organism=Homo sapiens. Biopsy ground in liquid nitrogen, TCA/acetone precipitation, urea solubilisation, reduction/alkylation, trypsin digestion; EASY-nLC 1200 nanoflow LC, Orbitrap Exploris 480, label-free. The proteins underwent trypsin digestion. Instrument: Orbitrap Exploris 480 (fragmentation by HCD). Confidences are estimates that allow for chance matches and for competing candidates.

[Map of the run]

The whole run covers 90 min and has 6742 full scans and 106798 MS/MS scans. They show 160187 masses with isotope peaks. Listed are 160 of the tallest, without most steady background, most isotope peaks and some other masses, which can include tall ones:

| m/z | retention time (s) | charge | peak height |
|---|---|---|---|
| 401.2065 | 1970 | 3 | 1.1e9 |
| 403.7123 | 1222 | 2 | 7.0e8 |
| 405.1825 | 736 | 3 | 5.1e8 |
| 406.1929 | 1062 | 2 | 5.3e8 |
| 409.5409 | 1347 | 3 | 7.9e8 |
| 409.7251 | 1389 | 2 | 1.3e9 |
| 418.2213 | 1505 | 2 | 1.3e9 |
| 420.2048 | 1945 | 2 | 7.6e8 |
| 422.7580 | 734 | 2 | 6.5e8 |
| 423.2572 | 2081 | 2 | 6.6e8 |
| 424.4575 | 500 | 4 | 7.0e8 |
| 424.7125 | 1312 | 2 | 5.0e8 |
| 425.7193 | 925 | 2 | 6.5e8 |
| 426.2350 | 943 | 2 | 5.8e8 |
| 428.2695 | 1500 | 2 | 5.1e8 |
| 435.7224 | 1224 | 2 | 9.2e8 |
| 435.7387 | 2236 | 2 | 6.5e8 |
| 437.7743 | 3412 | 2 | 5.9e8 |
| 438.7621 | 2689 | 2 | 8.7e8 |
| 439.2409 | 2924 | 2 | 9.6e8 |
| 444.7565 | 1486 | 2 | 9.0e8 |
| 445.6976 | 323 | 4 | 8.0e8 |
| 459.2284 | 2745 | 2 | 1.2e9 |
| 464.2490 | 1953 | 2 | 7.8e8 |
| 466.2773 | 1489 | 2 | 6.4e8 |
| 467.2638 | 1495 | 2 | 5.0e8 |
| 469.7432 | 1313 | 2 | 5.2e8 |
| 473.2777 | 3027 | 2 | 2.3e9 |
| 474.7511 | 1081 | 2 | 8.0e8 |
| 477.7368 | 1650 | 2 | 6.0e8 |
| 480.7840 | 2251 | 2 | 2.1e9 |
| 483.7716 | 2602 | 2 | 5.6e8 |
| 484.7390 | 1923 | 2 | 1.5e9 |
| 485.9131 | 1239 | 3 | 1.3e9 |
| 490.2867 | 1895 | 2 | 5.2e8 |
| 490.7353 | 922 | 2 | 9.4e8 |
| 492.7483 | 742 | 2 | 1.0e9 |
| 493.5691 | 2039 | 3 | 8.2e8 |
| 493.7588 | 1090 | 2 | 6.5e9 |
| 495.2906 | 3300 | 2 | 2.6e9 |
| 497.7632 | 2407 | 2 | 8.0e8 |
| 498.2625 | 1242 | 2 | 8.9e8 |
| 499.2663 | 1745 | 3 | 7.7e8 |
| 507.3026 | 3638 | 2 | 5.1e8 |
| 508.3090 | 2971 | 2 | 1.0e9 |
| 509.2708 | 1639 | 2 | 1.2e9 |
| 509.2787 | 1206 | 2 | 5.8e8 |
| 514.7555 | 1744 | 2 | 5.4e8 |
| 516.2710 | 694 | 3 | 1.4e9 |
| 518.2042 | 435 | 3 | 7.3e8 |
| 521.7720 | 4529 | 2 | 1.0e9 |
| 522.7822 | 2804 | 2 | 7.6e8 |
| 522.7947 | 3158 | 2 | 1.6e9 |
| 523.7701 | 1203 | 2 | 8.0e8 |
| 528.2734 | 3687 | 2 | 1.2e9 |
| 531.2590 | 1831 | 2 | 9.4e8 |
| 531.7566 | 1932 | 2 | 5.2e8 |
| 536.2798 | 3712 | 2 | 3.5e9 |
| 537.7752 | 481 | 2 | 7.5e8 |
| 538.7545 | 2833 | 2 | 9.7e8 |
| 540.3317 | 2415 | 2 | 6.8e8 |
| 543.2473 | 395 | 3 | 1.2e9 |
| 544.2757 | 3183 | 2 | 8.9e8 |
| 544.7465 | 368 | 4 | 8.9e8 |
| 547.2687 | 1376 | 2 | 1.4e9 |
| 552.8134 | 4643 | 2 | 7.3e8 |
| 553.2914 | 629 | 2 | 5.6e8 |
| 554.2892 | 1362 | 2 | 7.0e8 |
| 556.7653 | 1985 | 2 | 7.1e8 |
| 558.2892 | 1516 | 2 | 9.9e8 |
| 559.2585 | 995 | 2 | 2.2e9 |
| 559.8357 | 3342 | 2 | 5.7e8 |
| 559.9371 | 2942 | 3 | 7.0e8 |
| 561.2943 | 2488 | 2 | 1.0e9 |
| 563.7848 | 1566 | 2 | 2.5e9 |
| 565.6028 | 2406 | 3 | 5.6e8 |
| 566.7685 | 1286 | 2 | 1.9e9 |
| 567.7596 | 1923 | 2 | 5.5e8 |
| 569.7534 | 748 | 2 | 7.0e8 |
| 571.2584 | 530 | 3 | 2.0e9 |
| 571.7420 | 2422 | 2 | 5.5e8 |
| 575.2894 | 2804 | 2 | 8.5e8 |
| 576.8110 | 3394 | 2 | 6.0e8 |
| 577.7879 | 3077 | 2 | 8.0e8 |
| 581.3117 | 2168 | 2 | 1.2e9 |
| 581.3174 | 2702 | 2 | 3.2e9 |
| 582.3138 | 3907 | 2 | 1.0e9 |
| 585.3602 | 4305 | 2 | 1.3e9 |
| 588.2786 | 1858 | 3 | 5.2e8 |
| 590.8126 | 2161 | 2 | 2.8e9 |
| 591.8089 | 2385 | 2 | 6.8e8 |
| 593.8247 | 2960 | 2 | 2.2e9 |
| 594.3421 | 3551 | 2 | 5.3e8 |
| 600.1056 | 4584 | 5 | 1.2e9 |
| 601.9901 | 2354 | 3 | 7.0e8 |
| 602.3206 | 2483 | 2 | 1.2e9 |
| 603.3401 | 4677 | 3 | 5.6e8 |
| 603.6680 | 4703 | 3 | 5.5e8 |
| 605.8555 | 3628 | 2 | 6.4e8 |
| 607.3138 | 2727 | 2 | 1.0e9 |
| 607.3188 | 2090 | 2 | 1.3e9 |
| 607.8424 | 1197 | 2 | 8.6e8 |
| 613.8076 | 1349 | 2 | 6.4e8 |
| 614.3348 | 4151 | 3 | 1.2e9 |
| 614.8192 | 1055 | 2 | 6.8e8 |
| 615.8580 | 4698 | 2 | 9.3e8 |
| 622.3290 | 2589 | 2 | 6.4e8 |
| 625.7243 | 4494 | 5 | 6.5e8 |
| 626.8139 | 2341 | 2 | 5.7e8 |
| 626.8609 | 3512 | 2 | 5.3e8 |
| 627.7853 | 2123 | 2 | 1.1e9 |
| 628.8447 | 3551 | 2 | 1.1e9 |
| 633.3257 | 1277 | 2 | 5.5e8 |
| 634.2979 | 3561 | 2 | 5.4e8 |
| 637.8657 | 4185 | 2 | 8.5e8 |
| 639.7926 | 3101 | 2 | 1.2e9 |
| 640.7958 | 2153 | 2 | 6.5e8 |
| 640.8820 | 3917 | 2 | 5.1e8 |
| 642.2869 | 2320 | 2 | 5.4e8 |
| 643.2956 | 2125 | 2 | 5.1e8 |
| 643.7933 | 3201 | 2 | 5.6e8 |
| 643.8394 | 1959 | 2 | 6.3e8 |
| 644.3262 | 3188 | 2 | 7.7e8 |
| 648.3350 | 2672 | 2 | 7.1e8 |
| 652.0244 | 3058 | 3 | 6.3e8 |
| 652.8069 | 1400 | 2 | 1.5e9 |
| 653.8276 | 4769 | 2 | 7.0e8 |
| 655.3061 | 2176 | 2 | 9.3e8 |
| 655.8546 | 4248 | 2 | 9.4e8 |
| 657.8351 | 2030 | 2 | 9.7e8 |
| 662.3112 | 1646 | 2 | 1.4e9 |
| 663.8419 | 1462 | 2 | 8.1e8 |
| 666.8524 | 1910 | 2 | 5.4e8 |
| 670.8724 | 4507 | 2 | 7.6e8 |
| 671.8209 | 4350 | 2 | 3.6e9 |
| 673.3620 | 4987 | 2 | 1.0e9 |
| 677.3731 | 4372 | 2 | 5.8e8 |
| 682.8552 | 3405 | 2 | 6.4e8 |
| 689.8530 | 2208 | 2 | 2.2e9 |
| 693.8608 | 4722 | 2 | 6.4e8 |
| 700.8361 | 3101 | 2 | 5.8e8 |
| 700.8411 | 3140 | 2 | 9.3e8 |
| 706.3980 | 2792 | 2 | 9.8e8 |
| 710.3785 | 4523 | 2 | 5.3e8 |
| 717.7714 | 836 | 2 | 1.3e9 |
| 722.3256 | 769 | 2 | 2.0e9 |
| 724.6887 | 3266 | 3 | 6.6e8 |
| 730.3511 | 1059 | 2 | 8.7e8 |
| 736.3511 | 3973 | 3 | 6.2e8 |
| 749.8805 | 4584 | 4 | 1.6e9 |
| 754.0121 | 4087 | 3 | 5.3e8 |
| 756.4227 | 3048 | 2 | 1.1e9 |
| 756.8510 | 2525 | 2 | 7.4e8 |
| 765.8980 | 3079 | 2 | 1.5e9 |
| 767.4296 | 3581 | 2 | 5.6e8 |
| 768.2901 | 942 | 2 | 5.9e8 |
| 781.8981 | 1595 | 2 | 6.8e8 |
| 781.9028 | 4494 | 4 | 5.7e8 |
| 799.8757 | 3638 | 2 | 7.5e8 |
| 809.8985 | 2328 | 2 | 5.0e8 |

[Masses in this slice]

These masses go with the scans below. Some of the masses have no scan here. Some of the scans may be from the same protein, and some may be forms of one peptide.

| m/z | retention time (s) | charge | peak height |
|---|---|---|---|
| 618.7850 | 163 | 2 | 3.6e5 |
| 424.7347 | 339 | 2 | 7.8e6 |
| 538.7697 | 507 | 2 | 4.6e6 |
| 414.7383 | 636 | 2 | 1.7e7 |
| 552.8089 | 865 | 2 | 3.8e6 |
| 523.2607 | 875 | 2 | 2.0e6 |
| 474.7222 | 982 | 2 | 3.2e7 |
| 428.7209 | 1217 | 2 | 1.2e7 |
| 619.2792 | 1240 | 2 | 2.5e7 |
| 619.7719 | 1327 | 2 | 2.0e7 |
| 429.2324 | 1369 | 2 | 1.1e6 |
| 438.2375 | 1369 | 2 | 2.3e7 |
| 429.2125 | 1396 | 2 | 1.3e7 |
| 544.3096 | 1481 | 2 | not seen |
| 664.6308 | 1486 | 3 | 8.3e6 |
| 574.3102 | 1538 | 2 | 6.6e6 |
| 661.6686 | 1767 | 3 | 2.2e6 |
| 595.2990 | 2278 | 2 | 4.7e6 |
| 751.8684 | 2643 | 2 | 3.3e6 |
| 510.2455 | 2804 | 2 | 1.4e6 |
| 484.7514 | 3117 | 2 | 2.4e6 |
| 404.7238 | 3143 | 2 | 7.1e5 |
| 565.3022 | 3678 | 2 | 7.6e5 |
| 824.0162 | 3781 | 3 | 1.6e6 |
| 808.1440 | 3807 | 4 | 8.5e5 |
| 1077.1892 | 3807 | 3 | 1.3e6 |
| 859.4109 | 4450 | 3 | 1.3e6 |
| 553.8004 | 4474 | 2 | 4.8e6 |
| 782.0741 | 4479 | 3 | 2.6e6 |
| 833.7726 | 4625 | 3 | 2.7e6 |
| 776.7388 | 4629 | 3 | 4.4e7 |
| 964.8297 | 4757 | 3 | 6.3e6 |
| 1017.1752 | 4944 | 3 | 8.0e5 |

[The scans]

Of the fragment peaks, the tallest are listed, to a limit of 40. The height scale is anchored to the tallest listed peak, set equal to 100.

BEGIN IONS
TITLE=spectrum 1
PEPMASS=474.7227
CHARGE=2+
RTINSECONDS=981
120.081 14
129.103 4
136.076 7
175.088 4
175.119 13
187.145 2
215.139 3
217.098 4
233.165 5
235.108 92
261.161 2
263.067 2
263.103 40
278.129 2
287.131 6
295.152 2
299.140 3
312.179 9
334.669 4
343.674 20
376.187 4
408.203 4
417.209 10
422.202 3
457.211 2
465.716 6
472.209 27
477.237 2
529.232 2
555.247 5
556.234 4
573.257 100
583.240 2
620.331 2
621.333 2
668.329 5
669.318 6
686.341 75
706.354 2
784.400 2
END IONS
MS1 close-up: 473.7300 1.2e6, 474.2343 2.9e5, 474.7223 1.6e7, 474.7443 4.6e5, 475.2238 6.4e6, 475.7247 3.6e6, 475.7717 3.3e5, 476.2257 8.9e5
First choice: DFLTC[+57.0215]HR
Estimated probability: 99%
From: CD177 antigen (CD177, Q8N6Q3)
Explained peaks: 175.119 [y1] | 312.179 [y2] | 472.209 [y3] | 573.257 [y4] | 287.131 [y4(2+)] | 686.341 [y5] | 343.674 [y5(2+)] | 417.209 [y6(2+)] | 263.103 [b2] | 376.187 [b3] | 477.237 [b4] | 295.152 [y2-NH3] | 555.247 [y4-H2O] | 556.234 [y4-NH3] | 278.129 [y4-H2O(2+)] | 668.329 [y5-H2O] | 669.318 [y5-NH3] | 334.669 [y5-H2O(2+)] | 408.203 [y6-H2O(2+)] | 235.108 [a2] | 465.716 [prec-H2O(2+)] | 187.145 [internal LT-CO] | 215.139 [internal LT] | 233.165 [internal FL-CO] | 261.161 [internal FL] | 120.081 [imm F]

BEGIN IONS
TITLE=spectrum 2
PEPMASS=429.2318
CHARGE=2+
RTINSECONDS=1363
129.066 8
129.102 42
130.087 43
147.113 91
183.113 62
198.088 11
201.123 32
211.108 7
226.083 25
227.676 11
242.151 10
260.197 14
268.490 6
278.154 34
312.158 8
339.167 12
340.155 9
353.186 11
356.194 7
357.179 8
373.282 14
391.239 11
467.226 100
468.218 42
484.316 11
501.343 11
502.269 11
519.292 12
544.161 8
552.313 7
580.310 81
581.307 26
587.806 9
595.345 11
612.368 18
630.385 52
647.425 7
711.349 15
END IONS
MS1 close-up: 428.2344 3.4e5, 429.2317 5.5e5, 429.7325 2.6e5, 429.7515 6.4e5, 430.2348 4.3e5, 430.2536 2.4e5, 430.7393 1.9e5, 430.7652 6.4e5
First choice: QD[-18.0106]IQIMK
Estimated probability: 85%
Alternative assignments: something else (confidence 15%)
From: Serine protease inhibitor Kazal-type 4 (SPINK4, O60575)
Explained peaks: 147.113 [y1] | 278.154 [y2] | 391.239 [y3] | 519.292 [y4] | 226.083 [b2] | 339.167 [b3] | 467.226 [b4] | 580.310 [b5] | 711.349 [b6] | 129.102 [y1-H2O] | 130.087 [y1-NH3] | 502.269 [y4-NH3] | 356.194 [y6-H2O(2+)] | 198.088 [a2] | 552.313 [a5] | 183.113 [internal D[-18.0106]I-CO] | 211.108 [internal D[-18.0106]I] | 242.151 [internal IQ]

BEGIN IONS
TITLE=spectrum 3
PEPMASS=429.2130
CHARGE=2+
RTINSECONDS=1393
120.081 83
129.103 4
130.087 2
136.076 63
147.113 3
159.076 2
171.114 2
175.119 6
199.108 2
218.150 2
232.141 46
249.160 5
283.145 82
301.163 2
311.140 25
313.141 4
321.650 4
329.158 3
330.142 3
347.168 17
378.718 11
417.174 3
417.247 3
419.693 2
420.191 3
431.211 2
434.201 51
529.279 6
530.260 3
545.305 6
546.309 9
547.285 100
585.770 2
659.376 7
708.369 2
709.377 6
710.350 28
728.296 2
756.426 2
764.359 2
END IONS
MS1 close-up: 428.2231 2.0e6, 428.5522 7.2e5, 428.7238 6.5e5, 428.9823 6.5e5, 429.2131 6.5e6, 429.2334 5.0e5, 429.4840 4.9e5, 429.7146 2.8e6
First choice: FYLSN[+0.9840]GR
Estimated probability: 99%
From: Calcium-activated chloride channel regulator 1 (CLCA1, A8K7I4)
Explained peaks: 175.119 [y1] | 232.141 [y2] | 347.168 [y3] | 434.201 [y4] | 547.285 [y5] | 710.350 [y6] | 311.140 [b2] | 329.158 [y3-H2O] | 330.142 [y3-NH3] | 417.174 [y4-NH3] | 529.279 [y5-H2O] | 530.260 [y5-NH3] | 283.145 [a2] | 120.081 [imm F] | 136.076 [imm Y]

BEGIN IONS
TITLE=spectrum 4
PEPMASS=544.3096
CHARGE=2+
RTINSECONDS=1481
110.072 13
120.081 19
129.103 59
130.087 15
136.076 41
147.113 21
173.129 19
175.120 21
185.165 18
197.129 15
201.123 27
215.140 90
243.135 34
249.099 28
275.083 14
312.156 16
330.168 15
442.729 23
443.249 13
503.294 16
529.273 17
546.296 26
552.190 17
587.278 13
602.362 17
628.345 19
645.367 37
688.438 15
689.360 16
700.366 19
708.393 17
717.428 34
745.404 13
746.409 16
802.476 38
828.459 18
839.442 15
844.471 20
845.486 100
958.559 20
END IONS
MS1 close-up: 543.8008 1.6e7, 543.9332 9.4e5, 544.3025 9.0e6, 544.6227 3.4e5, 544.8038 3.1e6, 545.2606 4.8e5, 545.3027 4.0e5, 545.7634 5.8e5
First choice: ELSLVNK[+43.0058]NK
Estimated probability: 85%
Alternative assignments: something else (confidence 15%)
From: LIM domain and actin-binding protein 1 (LIMA1, Q9UHB6)
Explained peaks: 147.113 [y1] | 546.296 [y4] | 645.367 [y5] | 845.486 [y7] | 958.559 [y8] | 243.135 [b2] | 330.168 [b3] | 443.249 [b4] | 129.103 [y1-H2O] | 130.087 [y1-NH3] | 529.273 [y4-NH3] | 628.345 [y5-NH3] | 828.459 [y7-NH3] | 312.156 [b3-H2O] | 215.140 [a2] | 173.129 [internal LS-CO] | 201.123 [internal LS]

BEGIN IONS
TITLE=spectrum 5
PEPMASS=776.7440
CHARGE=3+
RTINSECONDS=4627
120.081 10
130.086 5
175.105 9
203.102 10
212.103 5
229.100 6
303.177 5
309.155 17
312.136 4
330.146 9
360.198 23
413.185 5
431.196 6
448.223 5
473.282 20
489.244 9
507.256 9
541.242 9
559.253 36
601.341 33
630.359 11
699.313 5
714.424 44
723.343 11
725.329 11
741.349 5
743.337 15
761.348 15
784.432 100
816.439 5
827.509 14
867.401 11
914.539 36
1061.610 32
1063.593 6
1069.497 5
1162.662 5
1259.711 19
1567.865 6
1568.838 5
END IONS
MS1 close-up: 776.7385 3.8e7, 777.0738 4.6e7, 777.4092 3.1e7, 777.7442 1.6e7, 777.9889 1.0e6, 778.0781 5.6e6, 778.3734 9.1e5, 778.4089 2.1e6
First choice: TTPMTTQPPNPTFSLLQIGQR
Estimated probability: 99%
From: Calcium-activated chloride channel regulator 1 (CLCA1, A8K7I4)
Explained peaks: 303.177 [y2] | 360.198 [y3] | 473.282 [y4] | 601.341 [y5] | 714.424 [y6] | 827.509 [y7] | 914.539 [y8] | 1061.610 [y9] | 1162.662 [y10] | 1259.711 [y11] | 630.359 [y11(2+)] | 1567.865 [y14] | 784.432 [y14(2+)] | 203.102 [b2] | 431.196 [b4] | 761.348 [b7] | 1069.497 [b10] | 413.185 [b4-H2O] | 743.337 [b7-H2O] | 175.105 [a2] | 212.103 [internal PN] | 229.100 [internal PM] | 309.155 [internal PPN] | 312.136 [internal TPM-H2O] | 330.146 [internal TPM] | 507.256 [internal PPNPT] | 559.253 [internal PMTTQ] | 120.081 [imm F]

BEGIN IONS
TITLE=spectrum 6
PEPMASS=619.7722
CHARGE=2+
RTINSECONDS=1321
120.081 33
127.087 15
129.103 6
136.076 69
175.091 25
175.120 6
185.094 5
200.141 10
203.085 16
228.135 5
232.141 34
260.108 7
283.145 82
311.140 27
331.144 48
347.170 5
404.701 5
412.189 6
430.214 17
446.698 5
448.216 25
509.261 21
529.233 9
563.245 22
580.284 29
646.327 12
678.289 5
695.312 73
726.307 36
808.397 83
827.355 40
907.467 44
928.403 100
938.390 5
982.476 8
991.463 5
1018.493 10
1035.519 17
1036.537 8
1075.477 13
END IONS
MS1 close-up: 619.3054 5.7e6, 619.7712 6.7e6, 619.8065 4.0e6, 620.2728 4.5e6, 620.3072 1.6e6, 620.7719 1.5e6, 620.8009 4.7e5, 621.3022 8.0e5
First choice: YFTTYDTN[+0.9840]GR
Estimated probability: 99%
From: Calcium-activated chloride channel regulator 1 (CLCA1, A8K7I4)
Explained peaks: 175.120 [y1] | 232.141 [y2] | 347.170 [y3] | 448.216 [y4] | 563.245 [y5] | 726.307 [y6] | 827.355 [y7] | 928.403 [y8] | 1075.477 [y9] | 311.140 [b2] | 412.189 [b3] | 529.233 [y9-H2O(2+)] | 283.145 [a2] | 120.081 [imm F] | 136.076 [imm Y]

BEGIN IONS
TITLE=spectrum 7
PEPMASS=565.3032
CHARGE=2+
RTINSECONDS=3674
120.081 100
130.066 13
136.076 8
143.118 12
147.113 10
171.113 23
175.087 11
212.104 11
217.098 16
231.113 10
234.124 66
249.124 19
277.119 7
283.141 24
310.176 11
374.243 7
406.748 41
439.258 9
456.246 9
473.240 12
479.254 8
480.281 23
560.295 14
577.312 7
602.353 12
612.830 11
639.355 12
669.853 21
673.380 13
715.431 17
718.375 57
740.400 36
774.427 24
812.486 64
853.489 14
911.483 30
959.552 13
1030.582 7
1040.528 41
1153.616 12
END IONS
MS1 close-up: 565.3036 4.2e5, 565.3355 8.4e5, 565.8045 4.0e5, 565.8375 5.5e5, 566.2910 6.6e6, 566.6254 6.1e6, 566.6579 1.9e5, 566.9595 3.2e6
First choice: EFITMVVYK
Estimated probability: 99%
From: Calpain-7 (CAPN7, Q9Y6W3)
Explained peaks: 147.113 [y1] | 310.176 [y2] | 639.355 [y5] | 740.400 [y6] | 853.489 [y7] | 277.119 [b2] | 473.240 [b4-H2O] | 249.124 [a2] | 120.081 [imm F] | 136.076 [imm Y]

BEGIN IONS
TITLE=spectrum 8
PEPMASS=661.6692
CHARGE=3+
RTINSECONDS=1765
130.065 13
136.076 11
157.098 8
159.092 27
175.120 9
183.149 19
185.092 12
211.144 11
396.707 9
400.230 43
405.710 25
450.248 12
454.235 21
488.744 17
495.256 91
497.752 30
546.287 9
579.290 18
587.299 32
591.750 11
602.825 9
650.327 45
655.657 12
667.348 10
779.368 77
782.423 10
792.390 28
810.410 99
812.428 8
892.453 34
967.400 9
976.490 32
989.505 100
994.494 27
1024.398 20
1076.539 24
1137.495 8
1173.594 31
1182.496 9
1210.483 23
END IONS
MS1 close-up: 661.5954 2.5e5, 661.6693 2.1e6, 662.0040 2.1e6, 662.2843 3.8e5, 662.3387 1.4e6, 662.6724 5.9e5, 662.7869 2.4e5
First choice: KRDPPSEPSPLEAEFQR
Estimated probability: 99%
From: Receptor-type tyrosine-protein phosphatase C (PTPRC, P08575)
Explained peaks: 175.120 [y1] | 450.248 [y3] | 579.290 [y4] | 650.327 [y5] | 779.368 [y6] | 892.453 [y7] | 989.505 [y8] | 495.256 [y8(2+)] | 1076.539 [y9] | 1173.594 [y10] | 587.299 [y10(2+)] | 792.390 [y14(2+)] | 400.230 [b3] | 810.410 [b7] | 405.710 [b7(2+)] | 454.235 [b8(2+)] | 994.494 [b9] | 497.752 [b9(2+)] | 602.825 [b11(2+)] | 667.348 [b12(2+)] | 396.707 [b7-H2O(2+)] | 976.490 [b9-H2O] | 488.744 [b9-H2O(2+)] | 157.098 [internal PS-CO] | 183.149 [internal PL-CO] | 185.092 [internal PS] | 211.144 [internal PL]

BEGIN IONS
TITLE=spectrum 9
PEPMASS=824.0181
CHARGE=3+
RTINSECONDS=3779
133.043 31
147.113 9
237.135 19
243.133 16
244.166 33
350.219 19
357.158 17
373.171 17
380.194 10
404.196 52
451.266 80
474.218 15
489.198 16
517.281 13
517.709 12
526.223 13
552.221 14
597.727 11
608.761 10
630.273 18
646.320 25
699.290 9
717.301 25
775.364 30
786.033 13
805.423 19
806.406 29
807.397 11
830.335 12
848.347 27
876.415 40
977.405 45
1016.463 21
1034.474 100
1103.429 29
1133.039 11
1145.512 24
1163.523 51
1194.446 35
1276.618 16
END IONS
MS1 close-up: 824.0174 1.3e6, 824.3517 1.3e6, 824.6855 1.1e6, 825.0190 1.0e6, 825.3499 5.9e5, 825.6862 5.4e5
First choice: C[+57.0215]PVC[+57.0215]LSMEGC[+57.0215]LEGTTEEIC[+57.0215]PK
Estimated probability: 95%
From: CD177 antigen (CD177, Q8N6Q3)
Explained peaks: 147.113 [y1] | 244.166 [y2] | 404.196 [y3] | 517.281 [y4] | 646.320 [y5] | 775.364 [y6] | 876.415 [y7] | 1034.474 [y9] | 1163.523 [y10] | 1276.618 [y11] | 357.158 [b3] | 630.273 [b5] | 717.301 [b6] | 848.347 [b7] | 1194.446 [b10] | 1016.463 [y9-H2O] | 1145.512 [y10-H2O] | 699.290 [b6-H2O] | 830.335 [b7-H2O] | 133.043 [a1] | 243.133 [internal LE]

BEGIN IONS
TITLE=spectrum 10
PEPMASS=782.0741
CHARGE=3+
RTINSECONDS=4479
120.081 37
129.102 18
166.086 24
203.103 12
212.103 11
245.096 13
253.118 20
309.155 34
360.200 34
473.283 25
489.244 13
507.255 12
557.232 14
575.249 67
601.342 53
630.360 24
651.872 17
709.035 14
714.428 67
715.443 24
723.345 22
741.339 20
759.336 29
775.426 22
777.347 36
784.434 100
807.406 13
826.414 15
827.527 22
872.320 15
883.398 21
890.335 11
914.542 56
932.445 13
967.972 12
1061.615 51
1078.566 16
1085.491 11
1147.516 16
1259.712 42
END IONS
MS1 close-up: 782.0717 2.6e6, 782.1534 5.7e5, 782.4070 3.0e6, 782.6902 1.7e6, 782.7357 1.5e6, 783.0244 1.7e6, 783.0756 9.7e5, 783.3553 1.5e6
Against scan 5, the neutral mass is about 15.99 Da heavier. The peaks in common include scan 5's y4, y5, y6, y8, y9, y11, y11(2+) and y14(2+). Shifted by that mass: scan 5's b7 to 777.347, b10 to 1085.491.
First choice: TTPM[+15.9949]TTQPPNPTFSLLQIGQR
Estimated probability: 90%
From: Calcium-activated chloride channel regulator 1 (CLCA1, A8K7I4)
Explained peaks: 360.200 [y3] | 473.283 [y4] | 601.342 [y5] | 714.428 [y6] | 914.542 [y8] | 1061.615 [y9] | 1259.712 [y11] | 630.360 [y11(2+)] | 784.434 [y14(2+)] | 203.103 [b2] | 777.347 [b7] | 1085.491 [b10] | 775.426 [y14-H2O(2+)] | 759.336 [b7-H2O] | 212.103 [internal PN] | 245.096 [internal PM[+15.9949]] | 309.155 [internal PPN] | 507.255 [internal PPNPT] | 575.249 [internal PM[+15.9949]TTQ] | 120.081 [imm F]

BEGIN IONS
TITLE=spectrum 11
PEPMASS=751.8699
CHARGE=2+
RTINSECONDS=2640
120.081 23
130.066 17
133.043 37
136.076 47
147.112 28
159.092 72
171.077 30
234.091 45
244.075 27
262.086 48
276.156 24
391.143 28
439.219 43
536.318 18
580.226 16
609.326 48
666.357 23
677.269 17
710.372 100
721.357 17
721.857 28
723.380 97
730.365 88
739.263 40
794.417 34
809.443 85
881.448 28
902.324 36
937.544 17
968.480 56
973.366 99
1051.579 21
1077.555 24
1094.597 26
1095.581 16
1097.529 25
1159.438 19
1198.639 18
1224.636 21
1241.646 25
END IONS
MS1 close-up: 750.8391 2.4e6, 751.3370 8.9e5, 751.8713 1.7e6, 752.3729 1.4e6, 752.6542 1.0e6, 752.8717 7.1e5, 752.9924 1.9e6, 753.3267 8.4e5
First choice: not identified

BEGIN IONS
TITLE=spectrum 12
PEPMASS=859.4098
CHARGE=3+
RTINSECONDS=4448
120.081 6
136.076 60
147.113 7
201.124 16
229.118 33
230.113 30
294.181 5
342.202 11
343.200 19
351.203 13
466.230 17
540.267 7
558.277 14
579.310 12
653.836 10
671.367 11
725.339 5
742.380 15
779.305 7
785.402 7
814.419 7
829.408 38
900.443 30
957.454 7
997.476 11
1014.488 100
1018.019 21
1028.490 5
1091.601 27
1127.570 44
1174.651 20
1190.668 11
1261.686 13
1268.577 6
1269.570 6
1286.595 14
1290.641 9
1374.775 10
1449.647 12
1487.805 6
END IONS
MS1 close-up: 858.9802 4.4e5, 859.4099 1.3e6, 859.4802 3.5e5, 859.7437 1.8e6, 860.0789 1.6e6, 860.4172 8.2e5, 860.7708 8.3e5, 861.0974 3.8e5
First choice: VELSEINGDAGSNYINASYIDGFK
Estimated probability: 99%
From: Receptor-type tyrosine-protein phosphatase C (PTPRC, P08575)
Explained peaks: 147.113 [y1] | 294.181 [y2] | 351.203 [y3] | 466.230 [y4] | 579.310 [y5] | 742.380 [y6] | 829.408 [y7] | 900.443 [y8] | 1014.488 [y9] | 1127.570 [y10] | 1290.641 [y11] | 229.118 [b2] | 342.202 [b3] | 558.277 [b5] | 671.367 [b6] | 785.402 [b7] | 957.454 [b9] | 1028.490 [b10] | 1286.595 [b13] | 1449.647 [b14] | 540.267 [b5-H2O] | 1268.577 [b13-H2O] | 1269.570 [b13-NH3] | 201.124 [a2] | 120.081 [imm F] | 136.076 [imm Y]

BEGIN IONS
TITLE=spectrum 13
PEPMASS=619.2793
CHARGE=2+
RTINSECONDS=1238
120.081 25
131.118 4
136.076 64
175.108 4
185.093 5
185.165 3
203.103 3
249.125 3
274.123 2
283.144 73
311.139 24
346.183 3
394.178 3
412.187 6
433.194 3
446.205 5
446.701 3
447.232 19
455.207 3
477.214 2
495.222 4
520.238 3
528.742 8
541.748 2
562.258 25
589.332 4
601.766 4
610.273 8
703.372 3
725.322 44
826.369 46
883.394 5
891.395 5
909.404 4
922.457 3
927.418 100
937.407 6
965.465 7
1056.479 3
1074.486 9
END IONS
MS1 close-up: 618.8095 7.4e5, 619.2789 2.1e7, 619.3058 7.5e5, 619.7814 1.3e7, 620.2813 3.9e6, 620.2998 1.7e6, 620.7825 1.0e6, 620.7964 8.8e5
Relative to scan 6, this peptide measures about 0.99 Da lighter. The peaks in common include that scan's b2 and b3. Shifted by that mass: scan 6's y3 to 346.183, y4 to 447.232, y5 to 562.258, y6 to 725.322, y7 to 826.369.
First choice: YFTTYDTNGR
Estimated probability: 99%
From: Calcium-activated chloride channel regulator 1 (CLCA1, A8K7I4)
Explained peaks: 346.183 [y3] | 447.232 [y4] | 562.258 [y5] | 725.322 [y6] | 826.369 [y7] | 927.418 [y8] | 1074.486 [y9] | 311.139 [b2] | 412.187 [b3] | 909.404 [y8-H2O] | 455.207 [y8-H2O(2+)] | 1056.479 [y9-H2O] | 528.742 [y9-H2O(2+)] | 394.178 [b3-H2O] | 495.222 [b4-H2O] | 283.144 [a2] | 610.273 [prec-H2O(2+)] | 175.108 [internal TT-CO] | 185.093 [internal TT-H2O] | 203.103 [internal TT] | 249.125 [internal FT] | 120.081 [imm F] | 136.076 [imm Y]

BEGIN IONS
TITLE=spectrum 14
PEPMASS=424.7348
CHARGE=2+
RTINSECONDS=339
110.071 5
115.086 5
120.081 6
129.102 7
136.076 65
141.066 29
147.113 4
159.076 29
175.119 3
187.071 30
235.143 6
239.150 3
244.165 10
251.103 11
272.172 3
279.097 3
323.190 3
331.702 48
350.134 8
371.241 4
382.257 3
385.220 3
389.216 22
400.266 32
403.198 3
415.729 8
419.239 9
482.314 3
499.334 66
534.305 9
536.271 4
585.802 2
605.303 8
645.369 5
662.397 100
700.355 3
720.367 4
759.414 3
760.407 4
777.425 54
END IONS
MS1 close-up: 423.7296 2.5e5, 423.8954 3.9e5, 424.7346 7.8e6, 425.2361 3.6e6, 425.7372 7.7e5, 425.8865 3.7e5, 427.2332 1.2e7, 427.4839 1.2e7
First choice: ADYVRPK
Estimated probability: 99%
From: Calcium-activated chloride channel regulator 1 (CLCA1, A8K7I4)
Explained peaks: 147.113 [y1] | 244.165 [y2] | 400.266 [y3] | 499.334 [y4] | 662.397 [y5] | 331.702 [y5(2+)] | 777.425 [y6] | 389.216 [y6(2+)] | 187.071 [b2] | 350.134 [b3] | 605.303 [b5] | 129.102 [y1-H2O] | 382.257 [y3-H2O] | 645.369 [y5-NH3] | 323.190 [y5-NH3(2+)] | 759.414 [y6-H2O] | 159.076 [a2] | 415.729 [prec-H2O(2+)] | 251.103 [internal DY-CO] | 279.097 [internal DY] | 419.239 [internal YVR] | 136.076 [imm Y]

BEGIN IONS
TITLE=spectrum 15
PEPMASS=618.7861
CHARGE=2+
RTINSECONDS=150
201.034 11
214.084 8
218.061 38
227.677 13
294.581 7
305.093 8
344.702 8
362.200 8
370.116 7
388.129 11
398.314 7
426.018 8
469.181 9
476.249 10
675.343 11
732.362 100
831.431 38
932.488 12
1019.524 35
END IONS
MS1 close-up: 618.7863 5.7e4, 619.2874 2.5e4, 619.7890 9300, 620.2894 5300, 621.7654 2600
First choice: GC[+57.0215]STVGAQNSQK
Estimated probability: 99%
From: CD177 antigen (CD177, Q8N6Q3)
Explained peaks: 362.200 [y3] | 476.249 [y4] | 675.343 [y6] | 732.362 [y7] | 831.431 [y8] | 932.488 [y9] | 1019.524 [y10] | 218.061 [b2] | 305.093 [b3] | 388.129 [b4-H2O]

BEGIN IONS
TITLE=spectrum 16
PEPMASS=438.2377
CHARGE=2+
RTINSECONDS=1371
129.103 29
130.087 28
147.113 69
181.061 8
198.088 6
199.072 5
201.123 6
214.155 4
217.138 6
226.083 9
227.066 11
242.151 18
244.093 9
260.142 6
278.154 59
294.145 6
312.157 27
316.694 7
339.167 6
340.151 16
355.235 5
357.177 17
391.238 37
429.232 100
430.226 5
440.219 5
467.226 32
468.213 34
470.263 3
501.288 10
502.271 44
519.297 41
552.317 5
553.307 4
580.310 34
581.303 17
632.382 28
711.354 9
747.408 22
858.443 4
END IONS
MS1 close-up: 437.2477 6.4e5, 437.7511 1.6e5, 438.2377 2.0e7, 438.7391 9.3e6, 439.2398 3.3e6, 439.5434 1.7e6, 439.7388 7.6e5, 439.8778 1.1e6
Relative to scan 2, the neutral mass is about 18.01 Da heavier. Recurring here: scan 2's y1, y2, y3 and y4. Shifted by that mass: that scan's b2 to 244.093, b3 to 357.177.
First choice: QDIQIMK
Estimated probability: 99%
From: Serine protease inhibitor Kazal-type 4 (SPINK4, O60575)
Explained peaks: 147.113 [y1] | 278.154 [y2] | 391.238 [y3] | 519.297 [y4] | 632.382 [y5] | 316.694 [y5(2+)] | 747.408 [y6] | 244.093 [b2] | 357.177 [b3] | 129.103 [y1-H2O] | 130.087 [y1-NH3] | 260.142 [y2-H2O] | 501.288 [y4-H2O] | 502.271 [y4-NH3] | 226.083 [b2-H2O] | 227.066 [b2-NH3] | 339.167 [b3-H2O] | 340.151 [b3-NH3] | 467.226 [b4-H2O] | 468.213 [b4-NH3] | 580.310 [b5-H2O] | 711.354 [b6-H2O] | 429.232 [prec-H2O(2+)] | 214.155 [internal IQ-CO] | 242.151 [internal IQ] | 355.235 [internal IQI] | 470.263 [internal DIQI]

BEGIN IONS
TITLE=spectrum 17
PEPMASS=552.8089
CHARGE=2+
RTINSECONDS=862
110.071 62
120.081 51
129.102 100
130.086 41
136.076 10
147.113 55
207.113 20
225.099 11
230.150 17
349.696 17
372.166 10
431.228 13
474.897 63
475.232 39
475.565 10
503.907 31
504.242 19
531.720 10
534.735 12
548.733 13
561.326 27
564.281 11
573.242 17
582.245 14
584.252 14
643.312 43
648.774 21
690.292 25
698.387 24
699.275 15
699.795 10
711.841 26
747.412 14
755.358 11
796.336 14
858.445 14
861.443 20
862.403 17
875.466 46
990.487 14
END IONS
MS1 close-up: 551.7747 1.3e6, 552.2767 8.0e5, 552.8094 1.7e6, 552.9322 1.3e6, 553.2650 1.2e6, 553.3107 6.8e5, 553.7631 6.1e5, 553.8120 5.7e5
First choice: TKQDIQIMK
Estimated probability: 90%
From: Serine protease inhibitor Kazal-type 4 (SPINK4, O60575)
Explained peaks: 147.113 [y1] | 747.412 [y6] | 875.466 [y7] | 230.150 [b2] | 129.102 [y1-H2O] | 130.086 [y1-NH3] | 858.445 [y7-NH3]

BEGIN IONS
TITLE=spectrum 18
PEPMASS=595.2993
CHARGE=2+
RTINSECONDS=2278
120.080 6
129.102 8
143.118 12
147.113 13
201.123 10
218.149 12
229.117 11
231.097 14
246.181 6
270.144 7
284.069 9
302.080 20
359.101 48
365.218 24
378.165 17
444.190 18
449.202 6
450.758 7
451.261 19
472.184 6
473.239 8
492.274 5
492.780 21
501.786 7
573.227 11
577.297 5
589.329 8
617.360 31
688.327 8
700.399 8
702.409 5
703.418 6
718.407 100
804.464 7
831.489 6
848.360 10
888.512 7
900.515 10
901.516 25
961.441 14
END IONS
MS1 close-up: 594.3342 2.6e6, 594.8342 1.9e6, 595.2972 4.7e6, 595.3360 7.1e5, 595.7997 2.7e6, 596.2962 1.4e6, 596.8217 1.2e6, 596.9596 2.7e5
First choice: C[+39.9949]SAGITGTNVVK
Estimated probability: 70%
Alternative assignments: something else (confidence 30%)
From: Calcium-activated chloride channel regulator 1 (CLCA1, A8K7I4), if the peptide is right
Explained peaks: 147.113 [y1] | 246.181 [y2] | 617.360 [y6] | 718.407 [y7] | 831.489 [y8] | 888.512 [y9] | 302.080 [b3] | 359.101 [b4] | 472.184 [b5] | 573.227 [b6] | 129.102 [y1-H2O] | 700.399 [y7-H2O] | 284.069 [b3-H2O] | 444.190 [a5]

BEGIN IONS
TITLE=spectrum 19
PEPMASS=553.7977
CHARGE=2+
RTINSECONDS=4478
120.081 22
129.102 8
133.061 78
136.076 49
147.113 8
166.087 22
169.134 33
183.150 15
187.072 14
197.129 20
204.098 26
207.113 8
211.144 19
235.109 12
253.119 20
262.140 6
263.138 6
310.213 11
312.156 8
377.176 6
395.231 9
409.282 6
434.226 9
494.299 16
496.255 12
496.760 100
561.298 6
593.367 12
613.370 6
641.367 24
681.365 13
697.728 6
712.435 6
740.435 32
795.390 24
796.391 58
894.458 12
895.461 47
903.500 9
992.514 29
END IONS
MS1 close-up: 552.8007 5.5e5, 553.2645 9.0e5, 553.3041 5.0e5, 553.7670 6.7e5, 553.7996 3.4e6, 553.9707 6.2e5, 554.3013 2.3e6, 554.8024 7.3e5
First choice: FPSPLVVYAN
Estimated probability: 80%
Alternative assignments: something else (confidence 20%)
From: Calcium-activated chloride channel regulator 1 (CLCA1, A8K7I4), if the peptide is right
Explained peaks: 133.061 [y1] | 204.098 [y2] | 641.367 [b6] | 740.435 [b7] | 903.500 [b8] | 187.072 [y2-NH3] | 613.370 [a6] | 712.435 [a7] | 310.213 [internal PLV] | 395.231 [internal PSPL] | 409.282 [internal PLVV] | 494.299 [internal PSPLV] | 593.367 [internal PSPLVV] | 120.081 [imm F] | 136.076 [imm Y]

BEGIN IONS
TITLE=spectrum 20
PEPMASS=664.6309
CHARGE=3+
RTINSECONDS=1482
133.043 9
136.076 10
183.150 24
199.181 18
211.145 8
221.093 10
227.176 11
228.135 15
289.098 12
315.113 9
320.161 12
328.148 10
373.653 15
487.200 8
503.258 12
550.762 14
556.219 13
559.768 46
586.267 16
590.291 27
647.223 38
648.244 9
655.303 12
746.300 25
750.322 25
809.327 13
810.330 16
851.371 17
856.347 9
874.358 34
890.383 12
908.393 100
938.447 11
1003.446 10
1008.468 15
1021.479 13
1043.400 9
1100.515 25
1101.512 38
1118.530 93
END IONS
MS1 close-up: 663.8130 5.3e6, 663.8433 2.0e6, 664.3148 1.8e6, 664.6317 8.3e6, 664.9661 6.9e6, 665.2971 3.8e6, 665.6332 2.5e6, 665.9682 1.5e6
First choice: QC[+57.0215]PTC[+57.0215]VQPLGTC[+57.0215]SSGSPR
Estimated probability: 99%
From: CD177 antigen (CD177, Q8N6Q3)
Explained peaks: 503.258 [y5] | 590.291 [y6] | 750.322 [y7] | 851.371 [y8] | 908.393 [y9] | 1021.479 [y10] | 1118.530 [y11] | 559.768 [y11(2+)] | 289.098 [b2] | 487.200 [b4] | 746.300 [b6] | 874.358 [b7] | 890.383 [y9-H2O] | 1100.515 [y11-H2O] | 1101.512 [y11-NH3] | 550.762 [y11-H2O(2+)] | 856.347 [b7-H2O] | 183.150 [internal PL-CO] | 211.145 [internal PL] | 228.135 [internal VQ] | 586.267 [internal PTC[+57.0215]VQ] | 133.043 [imm C(cam)]

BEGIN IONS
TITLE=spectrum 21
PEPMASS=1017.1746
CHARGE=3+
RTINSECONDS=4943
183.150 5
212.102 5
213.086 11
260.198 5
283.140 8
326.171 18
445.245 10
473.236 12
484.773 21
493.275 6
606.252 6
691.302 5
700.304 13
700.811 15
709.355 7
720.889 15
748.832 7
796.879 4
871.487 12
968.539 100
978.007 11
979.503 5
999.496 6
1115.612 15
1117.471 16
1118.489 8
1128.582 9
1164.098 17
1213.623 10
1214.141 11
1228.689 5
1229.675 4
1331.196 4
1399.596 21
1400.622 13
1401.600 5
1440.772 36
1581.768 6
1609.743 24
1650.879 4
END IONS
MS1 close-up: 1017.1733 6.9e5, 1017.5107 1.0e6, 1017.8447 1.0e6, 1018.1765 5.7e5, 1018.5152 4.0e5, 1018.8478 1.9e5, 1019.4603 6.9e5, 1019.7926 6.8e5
First choice: TSSGGSFVASDVPNAPIPDLFPPGQITDLK + a sodium ion in place of a proton (+21.982 Da) (site open)
Estimated probability: 40%
Alternative assignments: something else (confidence 60%)
From: Calcium-activated chloride channel regulator 1 (CLCA1, A8K7I4), if the peptide is right
Explained peaks: 260.198 [y2] | 871.487 [y8] | 968.539 [y9] | 484.773 [y9(2+)] | 1115.612 [y10] | 1228.689 [y11] | 1440.772 [y13] | 720.889 [y13(2+)] | 1128.582 [y21(2+)] | 1164.098 [y22(2+)] | 1213.623 [y23(2+)] | 1117.471 [b12] | 1399.596 [b15] | 1609.743 [b17] | 606.252 [b7-H2O] | 212.102 [internal PN] | 213.086 [internal PD] | 283.140 [internal PNA] | 326.171 [internal IPD] | 473.236 [internal PDLF] | 493.275 [internal PNAPI]

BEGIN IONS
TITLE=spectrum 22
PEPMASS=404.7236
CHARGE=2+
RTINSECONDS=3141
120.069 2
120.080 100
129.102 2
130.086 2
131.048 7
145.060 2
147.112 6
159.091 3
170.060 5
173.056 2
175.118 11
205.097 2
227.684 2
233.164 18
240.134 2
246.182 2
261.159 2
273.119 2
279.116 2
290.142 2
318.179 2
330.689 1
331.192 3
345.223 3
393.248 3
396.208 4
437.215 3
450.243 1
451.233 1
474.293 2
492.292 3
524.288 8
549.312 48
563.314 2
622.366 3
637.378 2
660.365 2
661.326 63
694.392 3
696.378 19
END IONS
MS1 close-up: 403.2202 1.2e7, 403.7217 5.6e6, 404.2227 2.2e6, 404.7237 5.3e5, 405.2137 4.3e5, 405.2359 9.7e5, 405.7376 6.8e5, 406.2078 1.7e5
First choice: NGLMFVK
Estimated probability: 99%
From: Ribonuclease H2 subunit B (RNASEH2B, Q5TBB1)
Explained peaks: 147.112 [y1] | 246.182 [y2] | 393.248 [y3] | 524.288 [y4] | 637.378 [y5] | 694.392 [y6] | 129.102 [y1-H2O] | 130.086 [y1-NH3] | 396.208 [prec-NH3(2+)] | 120.080 [imm F]

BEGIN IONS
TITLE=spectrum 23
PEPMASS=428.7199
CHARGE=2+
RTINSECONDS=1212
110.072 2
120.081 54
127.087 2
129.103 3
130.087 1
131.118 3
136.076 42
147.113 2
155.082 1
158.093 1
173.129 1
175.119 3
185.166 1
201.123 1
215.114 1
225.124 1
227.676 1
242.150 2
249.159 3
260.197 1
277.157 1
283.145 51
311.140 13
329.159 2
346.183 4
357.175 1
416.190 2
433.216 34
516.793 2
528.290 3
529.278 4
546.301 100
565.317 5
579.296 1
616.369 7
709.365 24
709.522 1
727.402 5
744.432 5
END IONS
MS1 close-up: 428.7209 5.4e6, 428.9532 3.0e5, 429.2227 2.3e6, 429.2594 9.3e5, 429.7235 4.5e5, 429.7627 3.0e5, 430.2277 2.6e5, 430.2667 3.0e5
Relative to scan 3, the neutral mass is about 0.99 Da lighter. The peaks in common include scan 3's b2 and y1. Shifted by that mass: that scan's y3 to 346.183, y4 to 433.216, y5 to 546.301, y6 to 709.365.
First choice: FYLSNGR
Estimated probability: 99%
From: Calcium-activated chloride channel regulator 1 (CLCA1, A8K7I4)
Explained peaks: 175.119 [y1] | 346.183 [y3] | 433.216 [y4] | 546.301 [y5] | 709.365 [y6] | 311.140 [b2] | 158.093 [y1-NH3] | 215.114 [y2-NH3] | 329.159 [y3-NH3] | 416.190 [y4-NH3] | 528.290 [y5-H2O] | 529.278 [y5-NH3] | 283.145 [a2] | 173.129 [internal LS-CO] | 201.123 [internal LS] | 249.159 [internal YL-CO] | 277.157 [internal YL] | 120.081 [imm F] | 136.076 [imm Y]

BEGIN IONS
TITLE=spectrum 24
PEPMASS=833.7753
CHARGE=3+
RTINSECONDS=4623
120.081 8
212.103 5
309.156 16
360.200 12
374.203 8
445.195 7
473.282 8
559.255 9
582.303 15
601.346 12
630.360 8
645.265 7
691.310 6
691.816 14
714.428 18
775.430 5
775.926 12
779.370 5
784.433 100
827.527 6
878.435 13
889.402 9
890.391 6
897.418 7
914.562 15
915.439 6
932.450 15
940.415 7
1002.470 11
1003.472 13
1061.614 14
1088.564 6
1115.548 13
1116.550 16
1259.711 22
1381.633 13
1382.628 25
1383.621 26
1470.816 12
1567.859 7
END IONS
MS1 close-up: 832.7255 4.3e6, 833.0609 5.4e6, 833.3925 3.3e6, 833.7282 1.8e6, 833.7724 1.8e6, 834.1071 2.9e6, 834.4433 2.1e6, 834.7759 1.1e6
First choice: K[+43.0058]TTPMTTQPPNPTFSLLQIGQR
Estimated probability: 35%
Alternative assignments: something else (confidence 65%)
From: Calcium-activated chloride channel regulator 1 (CLCA1, A8K7I4), if the peptide is right
Explained peaks: 360.200 [y3] | 473.282 [y4] | 601.346 [y5] | 714.428 [y6] | 1061.614 [y9] | 1259.711 [y11] | 630.360 [y11(2+)] | 1470.816 [y13] | 1567.859 [y14] | 784.433 [y14(2+)] | 374.203 [b3] | 932.450 [b8] | 775.430 [y14-H2O(2+)] | 775.926 [y14-NH3(2+)] | 212.103 [internal PN] | 309.156 [internal PPN] | 559.255 [internal PMTTQ] | 120.081 [imm F]

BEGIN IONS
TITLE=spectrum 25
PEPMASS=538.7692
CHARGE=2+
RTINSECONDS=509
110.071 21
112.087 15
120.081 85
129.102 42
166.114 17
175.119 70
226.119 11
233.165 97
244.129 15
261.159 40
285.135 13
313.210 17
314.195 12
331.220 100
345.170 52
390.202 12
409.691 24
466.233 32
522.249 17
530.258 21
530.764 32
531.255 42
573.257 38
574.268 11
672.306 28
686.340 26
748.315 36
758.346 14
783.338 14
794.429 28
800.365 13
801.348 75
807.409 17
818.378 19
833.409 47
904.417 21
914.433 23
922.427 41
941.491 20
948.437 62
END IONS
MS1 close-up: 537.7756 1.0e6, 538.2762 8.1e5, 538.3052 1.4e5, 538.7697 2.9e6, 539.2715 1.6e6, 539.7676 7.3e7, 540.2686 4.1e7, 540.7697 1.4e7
Compared with scan 1, this peptide measures about 128.09 Da heavier. Shared peaks include that scan's y1, y4 and y5.
First choice: KDFLTC[+57.0215]HR
Estimated probability: 99%
From: CD177 antigen (CD177, Q8N6Q3)
Explained peaks: 175.119 [y1] | 573.257 [y4] | 686.340 [y5] | 833.409 [y6] | 948.437 [y7] | 244.129 [b2] | 226.119 [b2-H2O] | 530.258 [prec-NH3(2+)] | 110.071 [imm H] | 112.087 [imm R-NH3] | 120.081 [imm F]
Probable second peptide in the scan: FLENEDRR, 2+, precursor 539.77. Ions: 261.159 [b2] | 331.220 [y2] | 390.202 [b3] | 748.315 [b6] | 818.378 [y6] | 904.417 [b7]

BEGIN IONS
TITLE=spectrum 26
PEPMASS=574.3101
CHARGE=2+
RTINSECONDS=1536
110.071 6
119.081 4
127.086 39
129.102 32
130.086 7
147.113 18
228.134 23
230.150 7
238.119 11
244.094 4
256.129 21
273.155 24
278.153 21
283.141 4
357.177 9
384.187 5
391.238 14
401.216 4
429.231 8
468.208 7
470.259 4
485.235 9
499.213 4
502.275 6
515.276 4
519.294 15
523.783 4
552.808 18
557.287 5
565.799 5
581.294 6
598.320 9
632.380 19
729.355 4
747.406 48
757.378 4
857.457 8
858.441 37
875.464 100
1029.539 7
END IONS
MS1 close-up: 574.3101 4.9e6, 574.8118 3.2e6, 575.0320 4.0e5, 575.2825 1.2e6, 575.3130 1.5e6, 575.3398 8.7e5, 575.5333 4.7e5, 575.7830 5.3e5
Relative to scan 17, the neutral mass is about 43.00 Da heavier. Recurring here: scan 17's y1, y6 and y7. Moved by the same mass: that scan's b2 to 273.155.
First choice: TK[+43.0058]QDIQIMK
Estimated probability: 90%
From: Serine protease inhibitor Kazal-type 4 (SPINK4, O60575)
Explained peaks: 147.113 [y1] | 278.153 [y2] | 391.238 [y3] | 519.294 [y4] | 632.380 [y5] | 747.406 [y6] | 875.464 [y7] | 523.783 [y8(2+)] | 273.155 [b2] | 401.216 [b3] | 757.378 [b6] | 129.102 [y1-H2O] | 130.086 [y1-NH3] | 857.457 [y7-H2O] | 858.441 [y7-NH3] | 429.231 [y7-H2O(2+)] | 1029.539 [y8-NH3] | 515.276 [y8-NH3(2+)] | 256.129 [b2-NH3] | 384.187 [b3-NH3] | 499.213 [b4-NH3] | 565.799 [prec-NH3(2+)] | 244.094 [internal QD] | 357.177 [internal QDI] | 470.259 [internal DIQI] | 485.235 [internal QDIQ]

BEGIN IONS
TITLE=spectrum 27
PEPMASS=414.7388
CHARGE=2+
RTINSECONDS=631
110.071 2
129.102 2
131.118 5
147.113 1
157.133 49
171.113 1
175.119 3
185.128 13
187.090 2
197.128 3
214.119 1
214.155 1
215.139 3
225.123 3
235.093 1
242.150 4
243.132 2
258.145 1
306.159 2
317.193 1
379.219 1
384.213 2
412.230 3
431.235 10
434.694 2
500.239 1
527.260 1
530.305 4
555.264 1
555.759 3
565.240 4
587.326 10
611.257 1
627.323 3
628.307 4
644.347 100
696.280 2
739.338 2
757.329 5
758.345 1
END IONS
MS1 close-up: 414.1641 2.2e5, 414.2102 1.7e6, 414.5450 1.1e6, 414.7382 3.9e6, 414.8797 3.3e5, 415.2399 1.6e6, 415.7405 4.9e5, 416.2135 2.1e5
First choice: ALGGVNAAR
Estimated probability: 99%
From: Calcium-activated chloride channel regulator 1 (CLCA1, A8K7I4)
Explained peaks: 175.119 [y1] | 317.193 [y3] | 431.235 [y4] | 530.305 [y5] | 587.326 [y6] | 644.347 [y7] | 379.219 [y8(2+)] | 185.128 [b2] | 242.150 [b3] | 627.323 [y7-NH3] | 157.133 [a2] | 214.155 [a3] | 171.113 [internal LG] | 214.119 [internal VN]

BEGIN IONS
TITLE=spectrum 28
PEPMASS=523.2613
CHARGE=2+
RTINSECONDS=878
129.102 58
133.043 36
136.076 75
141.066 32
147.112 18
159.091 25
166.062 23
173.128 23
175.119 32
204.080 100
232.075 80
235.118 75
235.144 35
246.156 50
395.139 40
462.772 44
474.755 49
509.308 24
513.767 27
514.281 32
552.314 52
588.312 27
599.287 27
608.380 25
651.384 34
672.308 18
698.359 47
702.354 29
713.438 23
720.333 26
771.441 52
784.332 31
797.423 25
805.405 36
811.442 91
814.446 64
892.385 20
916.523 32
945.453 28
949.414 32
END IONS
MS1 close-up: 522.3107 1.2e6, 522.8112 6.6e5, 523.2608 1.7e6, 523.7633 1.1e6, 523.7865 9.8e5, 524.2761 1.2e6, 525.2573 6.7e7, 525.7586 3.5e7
First choice: C[+57.0215]AYVYK[+43.0058]AK
Estimated probability: 90%
From: Large ribosomal subunit protein eL33 (RPL35A, P18077)
Explained peaks: 147.112 [y1] | 552.314 [y4] | 651.384 [y5] | 814.446 [y6] | 232.075 [b2] | 395.139 [b3] | 129.102 [y1-H2O] | 797.423 [y6-NH3] | 133.043 [a1] | 204.080 [a2] | 136.076 [imm Y]

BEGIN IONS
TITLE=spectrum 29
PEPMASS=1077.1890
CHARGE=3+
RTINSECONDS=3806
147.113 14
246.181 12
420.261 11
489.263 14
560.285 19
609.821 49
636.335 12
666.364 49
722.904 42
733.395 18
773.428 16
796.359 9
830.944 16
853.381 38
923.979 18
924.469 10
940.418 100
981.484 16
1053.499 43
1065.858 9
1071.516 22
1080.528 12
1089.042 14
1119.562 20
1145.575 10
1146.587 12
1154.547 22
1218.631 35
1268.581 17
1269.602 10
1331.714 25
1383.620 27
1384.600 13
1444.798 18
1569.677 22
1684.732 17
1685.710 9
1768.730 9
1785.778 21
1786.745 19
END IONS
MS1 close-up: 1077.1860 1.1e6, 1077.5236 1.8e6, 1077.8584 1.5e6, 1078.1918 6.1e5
First choice: KKYPTDGSEIVLLTDGEDNTISGC[+57.0215]FNEVK
Estimated probability: 99%
From: Calcium-activated chloride channel regulator 1 (CLCA1, A8K7I4)
Explained peaks: 147.113 [y1] | 246.181 [y2] | 489.263 [y4] | 636.335 [y5] | 796.359 [y6] | 853.381 [y7] | 940.418 [y8] | 1053.499 [y9] | 1154.547 [y10] | 1268.581 [y11] | 1383.620 [y12] | 1569.677 [y14] | 1684.732 [y15] | 1785.778 [y16] | 420.261 [b3] | 733.395 [b6] | 1119.562 [b10] | 560.285 [b10(2+)] | 1218.631 [b11] | 609.821 [b11(2+)] | 1331.714 [b12] | 666.364 [b12(2+)] | 1444.798 [b13] | 722.904 [b13(2+)] | 773.428 [b14(2+)] | 830.944 [b15(2+)] | 923.979 [b17(2+)] | 981.484 [b18(2+)] | 1089.042 [b20(2+)] | 1145.575 [b21(2+)] | 1768.730 [y16-NH3] | 1080.528 [b20-NH3(2+)] | 1071.516 [prec-NH3(3+)]

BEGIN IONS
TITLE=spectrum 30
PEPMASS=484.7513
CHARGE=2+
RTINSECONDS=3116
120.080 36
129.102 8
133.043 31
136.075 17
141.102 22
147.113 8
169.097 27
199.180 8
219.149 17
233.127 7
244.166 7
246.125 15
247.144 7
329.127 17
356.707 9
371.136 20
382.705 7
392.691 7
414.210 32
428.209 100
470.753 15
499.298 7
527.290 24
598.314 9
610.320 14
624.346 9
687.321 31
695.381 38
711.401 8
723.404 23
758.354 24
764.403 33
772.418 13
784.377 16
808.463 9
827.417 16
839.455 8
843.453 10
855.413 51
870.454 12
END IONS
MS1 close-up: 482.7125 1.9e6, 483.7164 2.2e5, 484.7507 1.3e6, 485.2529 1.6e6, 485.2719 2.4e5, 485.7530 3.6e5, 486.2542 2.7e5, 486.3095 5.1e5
First choice: EQIGQTHR
Estimated probability: 95%
From: Mediator of RNA polymerase II transcription subunit 25 (MED25, Q71SY5)
Explained peaks: 598.314 [y5] | 711.401 [y6] | 839.455 [y7] | 428.209 [b4]

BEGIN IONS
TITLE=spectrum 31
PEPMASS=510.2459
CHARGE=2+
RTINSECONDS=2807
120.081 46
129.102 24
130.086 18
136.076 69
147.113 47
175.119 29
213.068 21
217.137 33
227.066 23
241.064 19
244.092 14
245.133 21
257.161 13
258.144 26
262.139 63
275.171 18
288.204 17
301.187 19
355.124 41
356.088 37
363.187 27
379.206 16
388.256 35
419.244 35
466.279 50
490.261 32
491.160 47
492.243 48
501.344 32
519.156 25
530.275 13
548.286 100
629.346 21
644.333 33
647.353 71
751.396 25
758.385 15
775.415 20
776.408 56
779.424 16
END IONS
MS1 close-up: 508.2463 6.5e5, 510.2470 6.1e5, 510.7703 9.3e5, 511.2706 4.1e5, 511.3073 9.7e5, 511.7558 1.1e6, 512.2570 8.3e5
First choice: C[+39.9949]PDYIIQK
Estimated probability: 75%
Alternative assignments: something else (confidence 25%)
From: Receptor-type tyrosine-protein phosphatase C (PTPRC, P08575), if the peptide is right
Explained peaks: 147.113 [y1] | 275.171 [y2] | 388.256 [y3] | 501.344 [y4] | 779.424 [y6] | 241.064 [b2] | 356.088 [b3] | 519.156 [b4] | 129.102 [y1-H2O] | 130.086 [y1-NH3] | 257.161 [y2-H2O] | 258.144 [y2-NH3] | 213.068 [a2] | 491.160 [a4] | 136.076 [imm Y]

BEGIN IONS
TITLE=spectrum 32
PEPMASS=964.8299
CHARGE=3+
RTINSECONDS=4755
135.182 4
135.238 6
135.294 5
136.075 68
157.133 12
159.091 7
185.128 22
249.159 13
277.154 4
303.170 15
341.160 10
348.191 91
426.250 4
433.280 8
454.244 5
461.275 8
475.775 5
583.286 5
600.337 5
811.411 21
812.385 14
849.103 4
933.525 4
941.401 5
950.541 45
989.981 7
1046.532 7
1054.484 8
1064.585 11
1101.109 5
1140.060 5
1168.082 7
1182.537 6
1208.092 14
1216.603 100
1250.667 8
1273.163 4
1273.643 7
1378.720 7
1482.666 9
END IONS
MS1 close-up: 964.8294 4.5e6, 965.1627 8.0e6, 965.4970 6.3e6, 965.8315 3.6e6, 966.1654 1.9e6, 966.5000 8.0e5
First choice: ALYIPGWIENDEIQWNPPRPEINK
Estimated probability: 90%
From: Calcium-activated chloride channel regulator 1 (CLCA1, A8K7I4)
Explained peaks: 600.337 [y5] | 950.541 [y8] | 475.775 [y8(2+)] | 1064.585 [y9] | 1250.667 [y10] | 1378.720 [y11] | 989.981 [y16(2+)] | 1046.532 [y17(2+)] | 1168.082 [y19(2+)] | 1216.603 [y20(2+)] | 849.103 [y21(3+)] | 185.128 [b2] | 348.191 [b3] | 461.275 [b4] | 933.525 [y8-NH3] | 1208.092 [y20-NH3(2+)] | 157.133 [a2] | 433.280 [a4] | 249.159 [internal LY-CO] | 277.154 [internal LY] | 341.160 [internal PGW] | 454.244 [internal IPGW] | 583.286 [internal PGWIE] | 136.075 [imm Y] | 159.091 [imm W]

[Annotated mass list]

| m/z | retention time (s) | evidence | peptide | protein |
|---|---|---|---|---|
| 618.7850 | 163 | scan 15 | GC[+57.0215]STVGAQNSQK | CD177 |
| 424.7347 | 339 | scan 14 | ADYVRPK | CLCA1 |
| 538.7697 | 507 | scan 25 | KDFLTC[+57.0215]HR | CD177 |
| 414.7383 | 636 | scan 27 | ALGGVNAAR | CLCA1 |
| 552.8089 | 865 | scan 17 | TKQDIQIMK | SPINK4 |
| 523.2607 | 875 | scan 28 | C[+57.0215]AYVYK[+43.0058]AK | RPL35A |
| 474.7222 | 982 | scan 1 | DFLTC[+57.0215]HR | CD177 |
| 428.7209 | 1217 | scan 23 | FYLSNGR | CLCA1 |
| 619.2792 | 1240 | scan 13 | YFTTYDTNGR | CLCA1 |
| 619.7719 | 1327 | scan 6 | YFTTYDTN[+0.9840]GR | CLCA1 |
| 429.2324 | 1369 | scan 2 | QD[-18.0106]IQIMK | SPINK4 |
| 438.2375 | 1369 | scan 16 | QDIQIMK | SPINK4 |
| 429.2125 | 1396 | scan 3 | FYLSN[+0.9840]GR | CLCA1 |
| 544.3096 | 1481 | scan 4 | ELSLVNK[+43.0058]NK | LIMA1 |
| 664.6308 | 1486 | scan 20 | QC[+57.0215]PTC[+57.0215]VQPLGTC[+57.0215]SSGSPR | CD177 |
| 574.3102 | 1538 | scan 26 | TK[+43.0058]QDIQIMK | SPINK4 |
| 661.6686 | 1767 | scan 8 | KRDPPSEPSPLEAEFQR | PTPRC |
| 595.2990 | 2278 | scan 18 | C[+39.9949]SAGITGTNVVK (uncertain) | CLCA1, if the peptide is right |
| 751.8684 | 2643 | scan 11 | not assigned | - |
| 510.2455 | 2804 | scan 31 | C[+39.9949]PDYIIQK (uncertain) | PTPRC, if the peptide is right |
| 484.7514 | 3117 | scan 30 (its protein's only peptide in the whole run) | EQIGQTHR | MED25 (rests on one peptide) |
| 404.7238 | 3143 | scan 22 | NGLMFVK | RNASEH2B |
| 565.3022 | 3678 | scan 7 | EFITMVVYK | CAPN7 |
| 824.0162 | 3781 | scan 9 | C[+57.0215]PVC[+57.0215]LSMEGC[+57.0215]LEGTTEEIC[+57.0215]PK | CD177 |
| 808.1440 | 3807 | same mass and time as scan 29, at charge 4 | KKYPTDGSEIVLLTDGEDNTISGC[+57.0215]FNEVK | CLCA1 |
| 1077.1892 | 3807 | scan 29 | KKYPTDGSEIVLLTDGEDNTISGC[+57.0215]FNEVK | CLCA1 |
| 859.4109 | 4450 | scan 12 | VELSEINGDAGSNYINASYIDGFK | PTPRC |
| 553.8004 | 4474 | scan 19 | FPSPLVVYAN (uncertain) | CLCA1, if the peptide is right |
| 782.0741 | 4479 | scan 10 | TTPM[+15.9949]TTQPPNPTFSLLQIGQR | CLCA1 |
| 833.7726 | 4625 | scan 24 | K[+43.0058]TTPMTTQPPNPTFSLLQIGQR (only a guess) | CLCA1, if the peptide is right |
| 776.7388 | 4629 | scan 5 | TTPMTTQPPNPTFSLLQIGQR | CLCA1 |
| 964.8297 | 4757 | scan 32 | ALYIPGWIENDEIQWNPPRPEINK | CLCA1 |
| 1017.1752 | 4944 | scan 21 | TSSGGSFVASDVPNAPIPDLFPPGQITDLK with a sodium ion in place of a proton (+21.982 Da); the site is not settled (only a guess) | CLCA1, if the peptide is right |

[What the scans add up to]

- Scans 1, 9, 15, 20 and 25: 5 peptides of CD177 antigen (CD177, Q8N6Q3). These scans cover residues 133-153, 206-213, 264-275 and 324-341 of its 437 residues.
- Scans 2, 16, 17 and 26: 2 peptides of Serine protease inhibitor Kazal-type 4 (SPINK4, O60575). These scans cover residues 74-82 of its 86 residues.
- Scans 3, 5, 6, 10, 13, 14, 23, 27, 29 and 32: 7 peptides of Calcium-activated chloride channel regulator 1 (CLCA1, A8K7I4). These scans cover residues 89-95, 175-181, 285-305, 398-426, 661-670, 677-685 and 695-718 of its 914 residues. Scans 18, 19, 21 and 24 may belong here too.
- Scans 8 and 12: 2 peptides of Receptor-type tyrosine-protein phosphatase C (PTPRC, P08575). These scans cover residues 694-717 and 934-950 of its 1306 residues. Scan 31 may belong here too.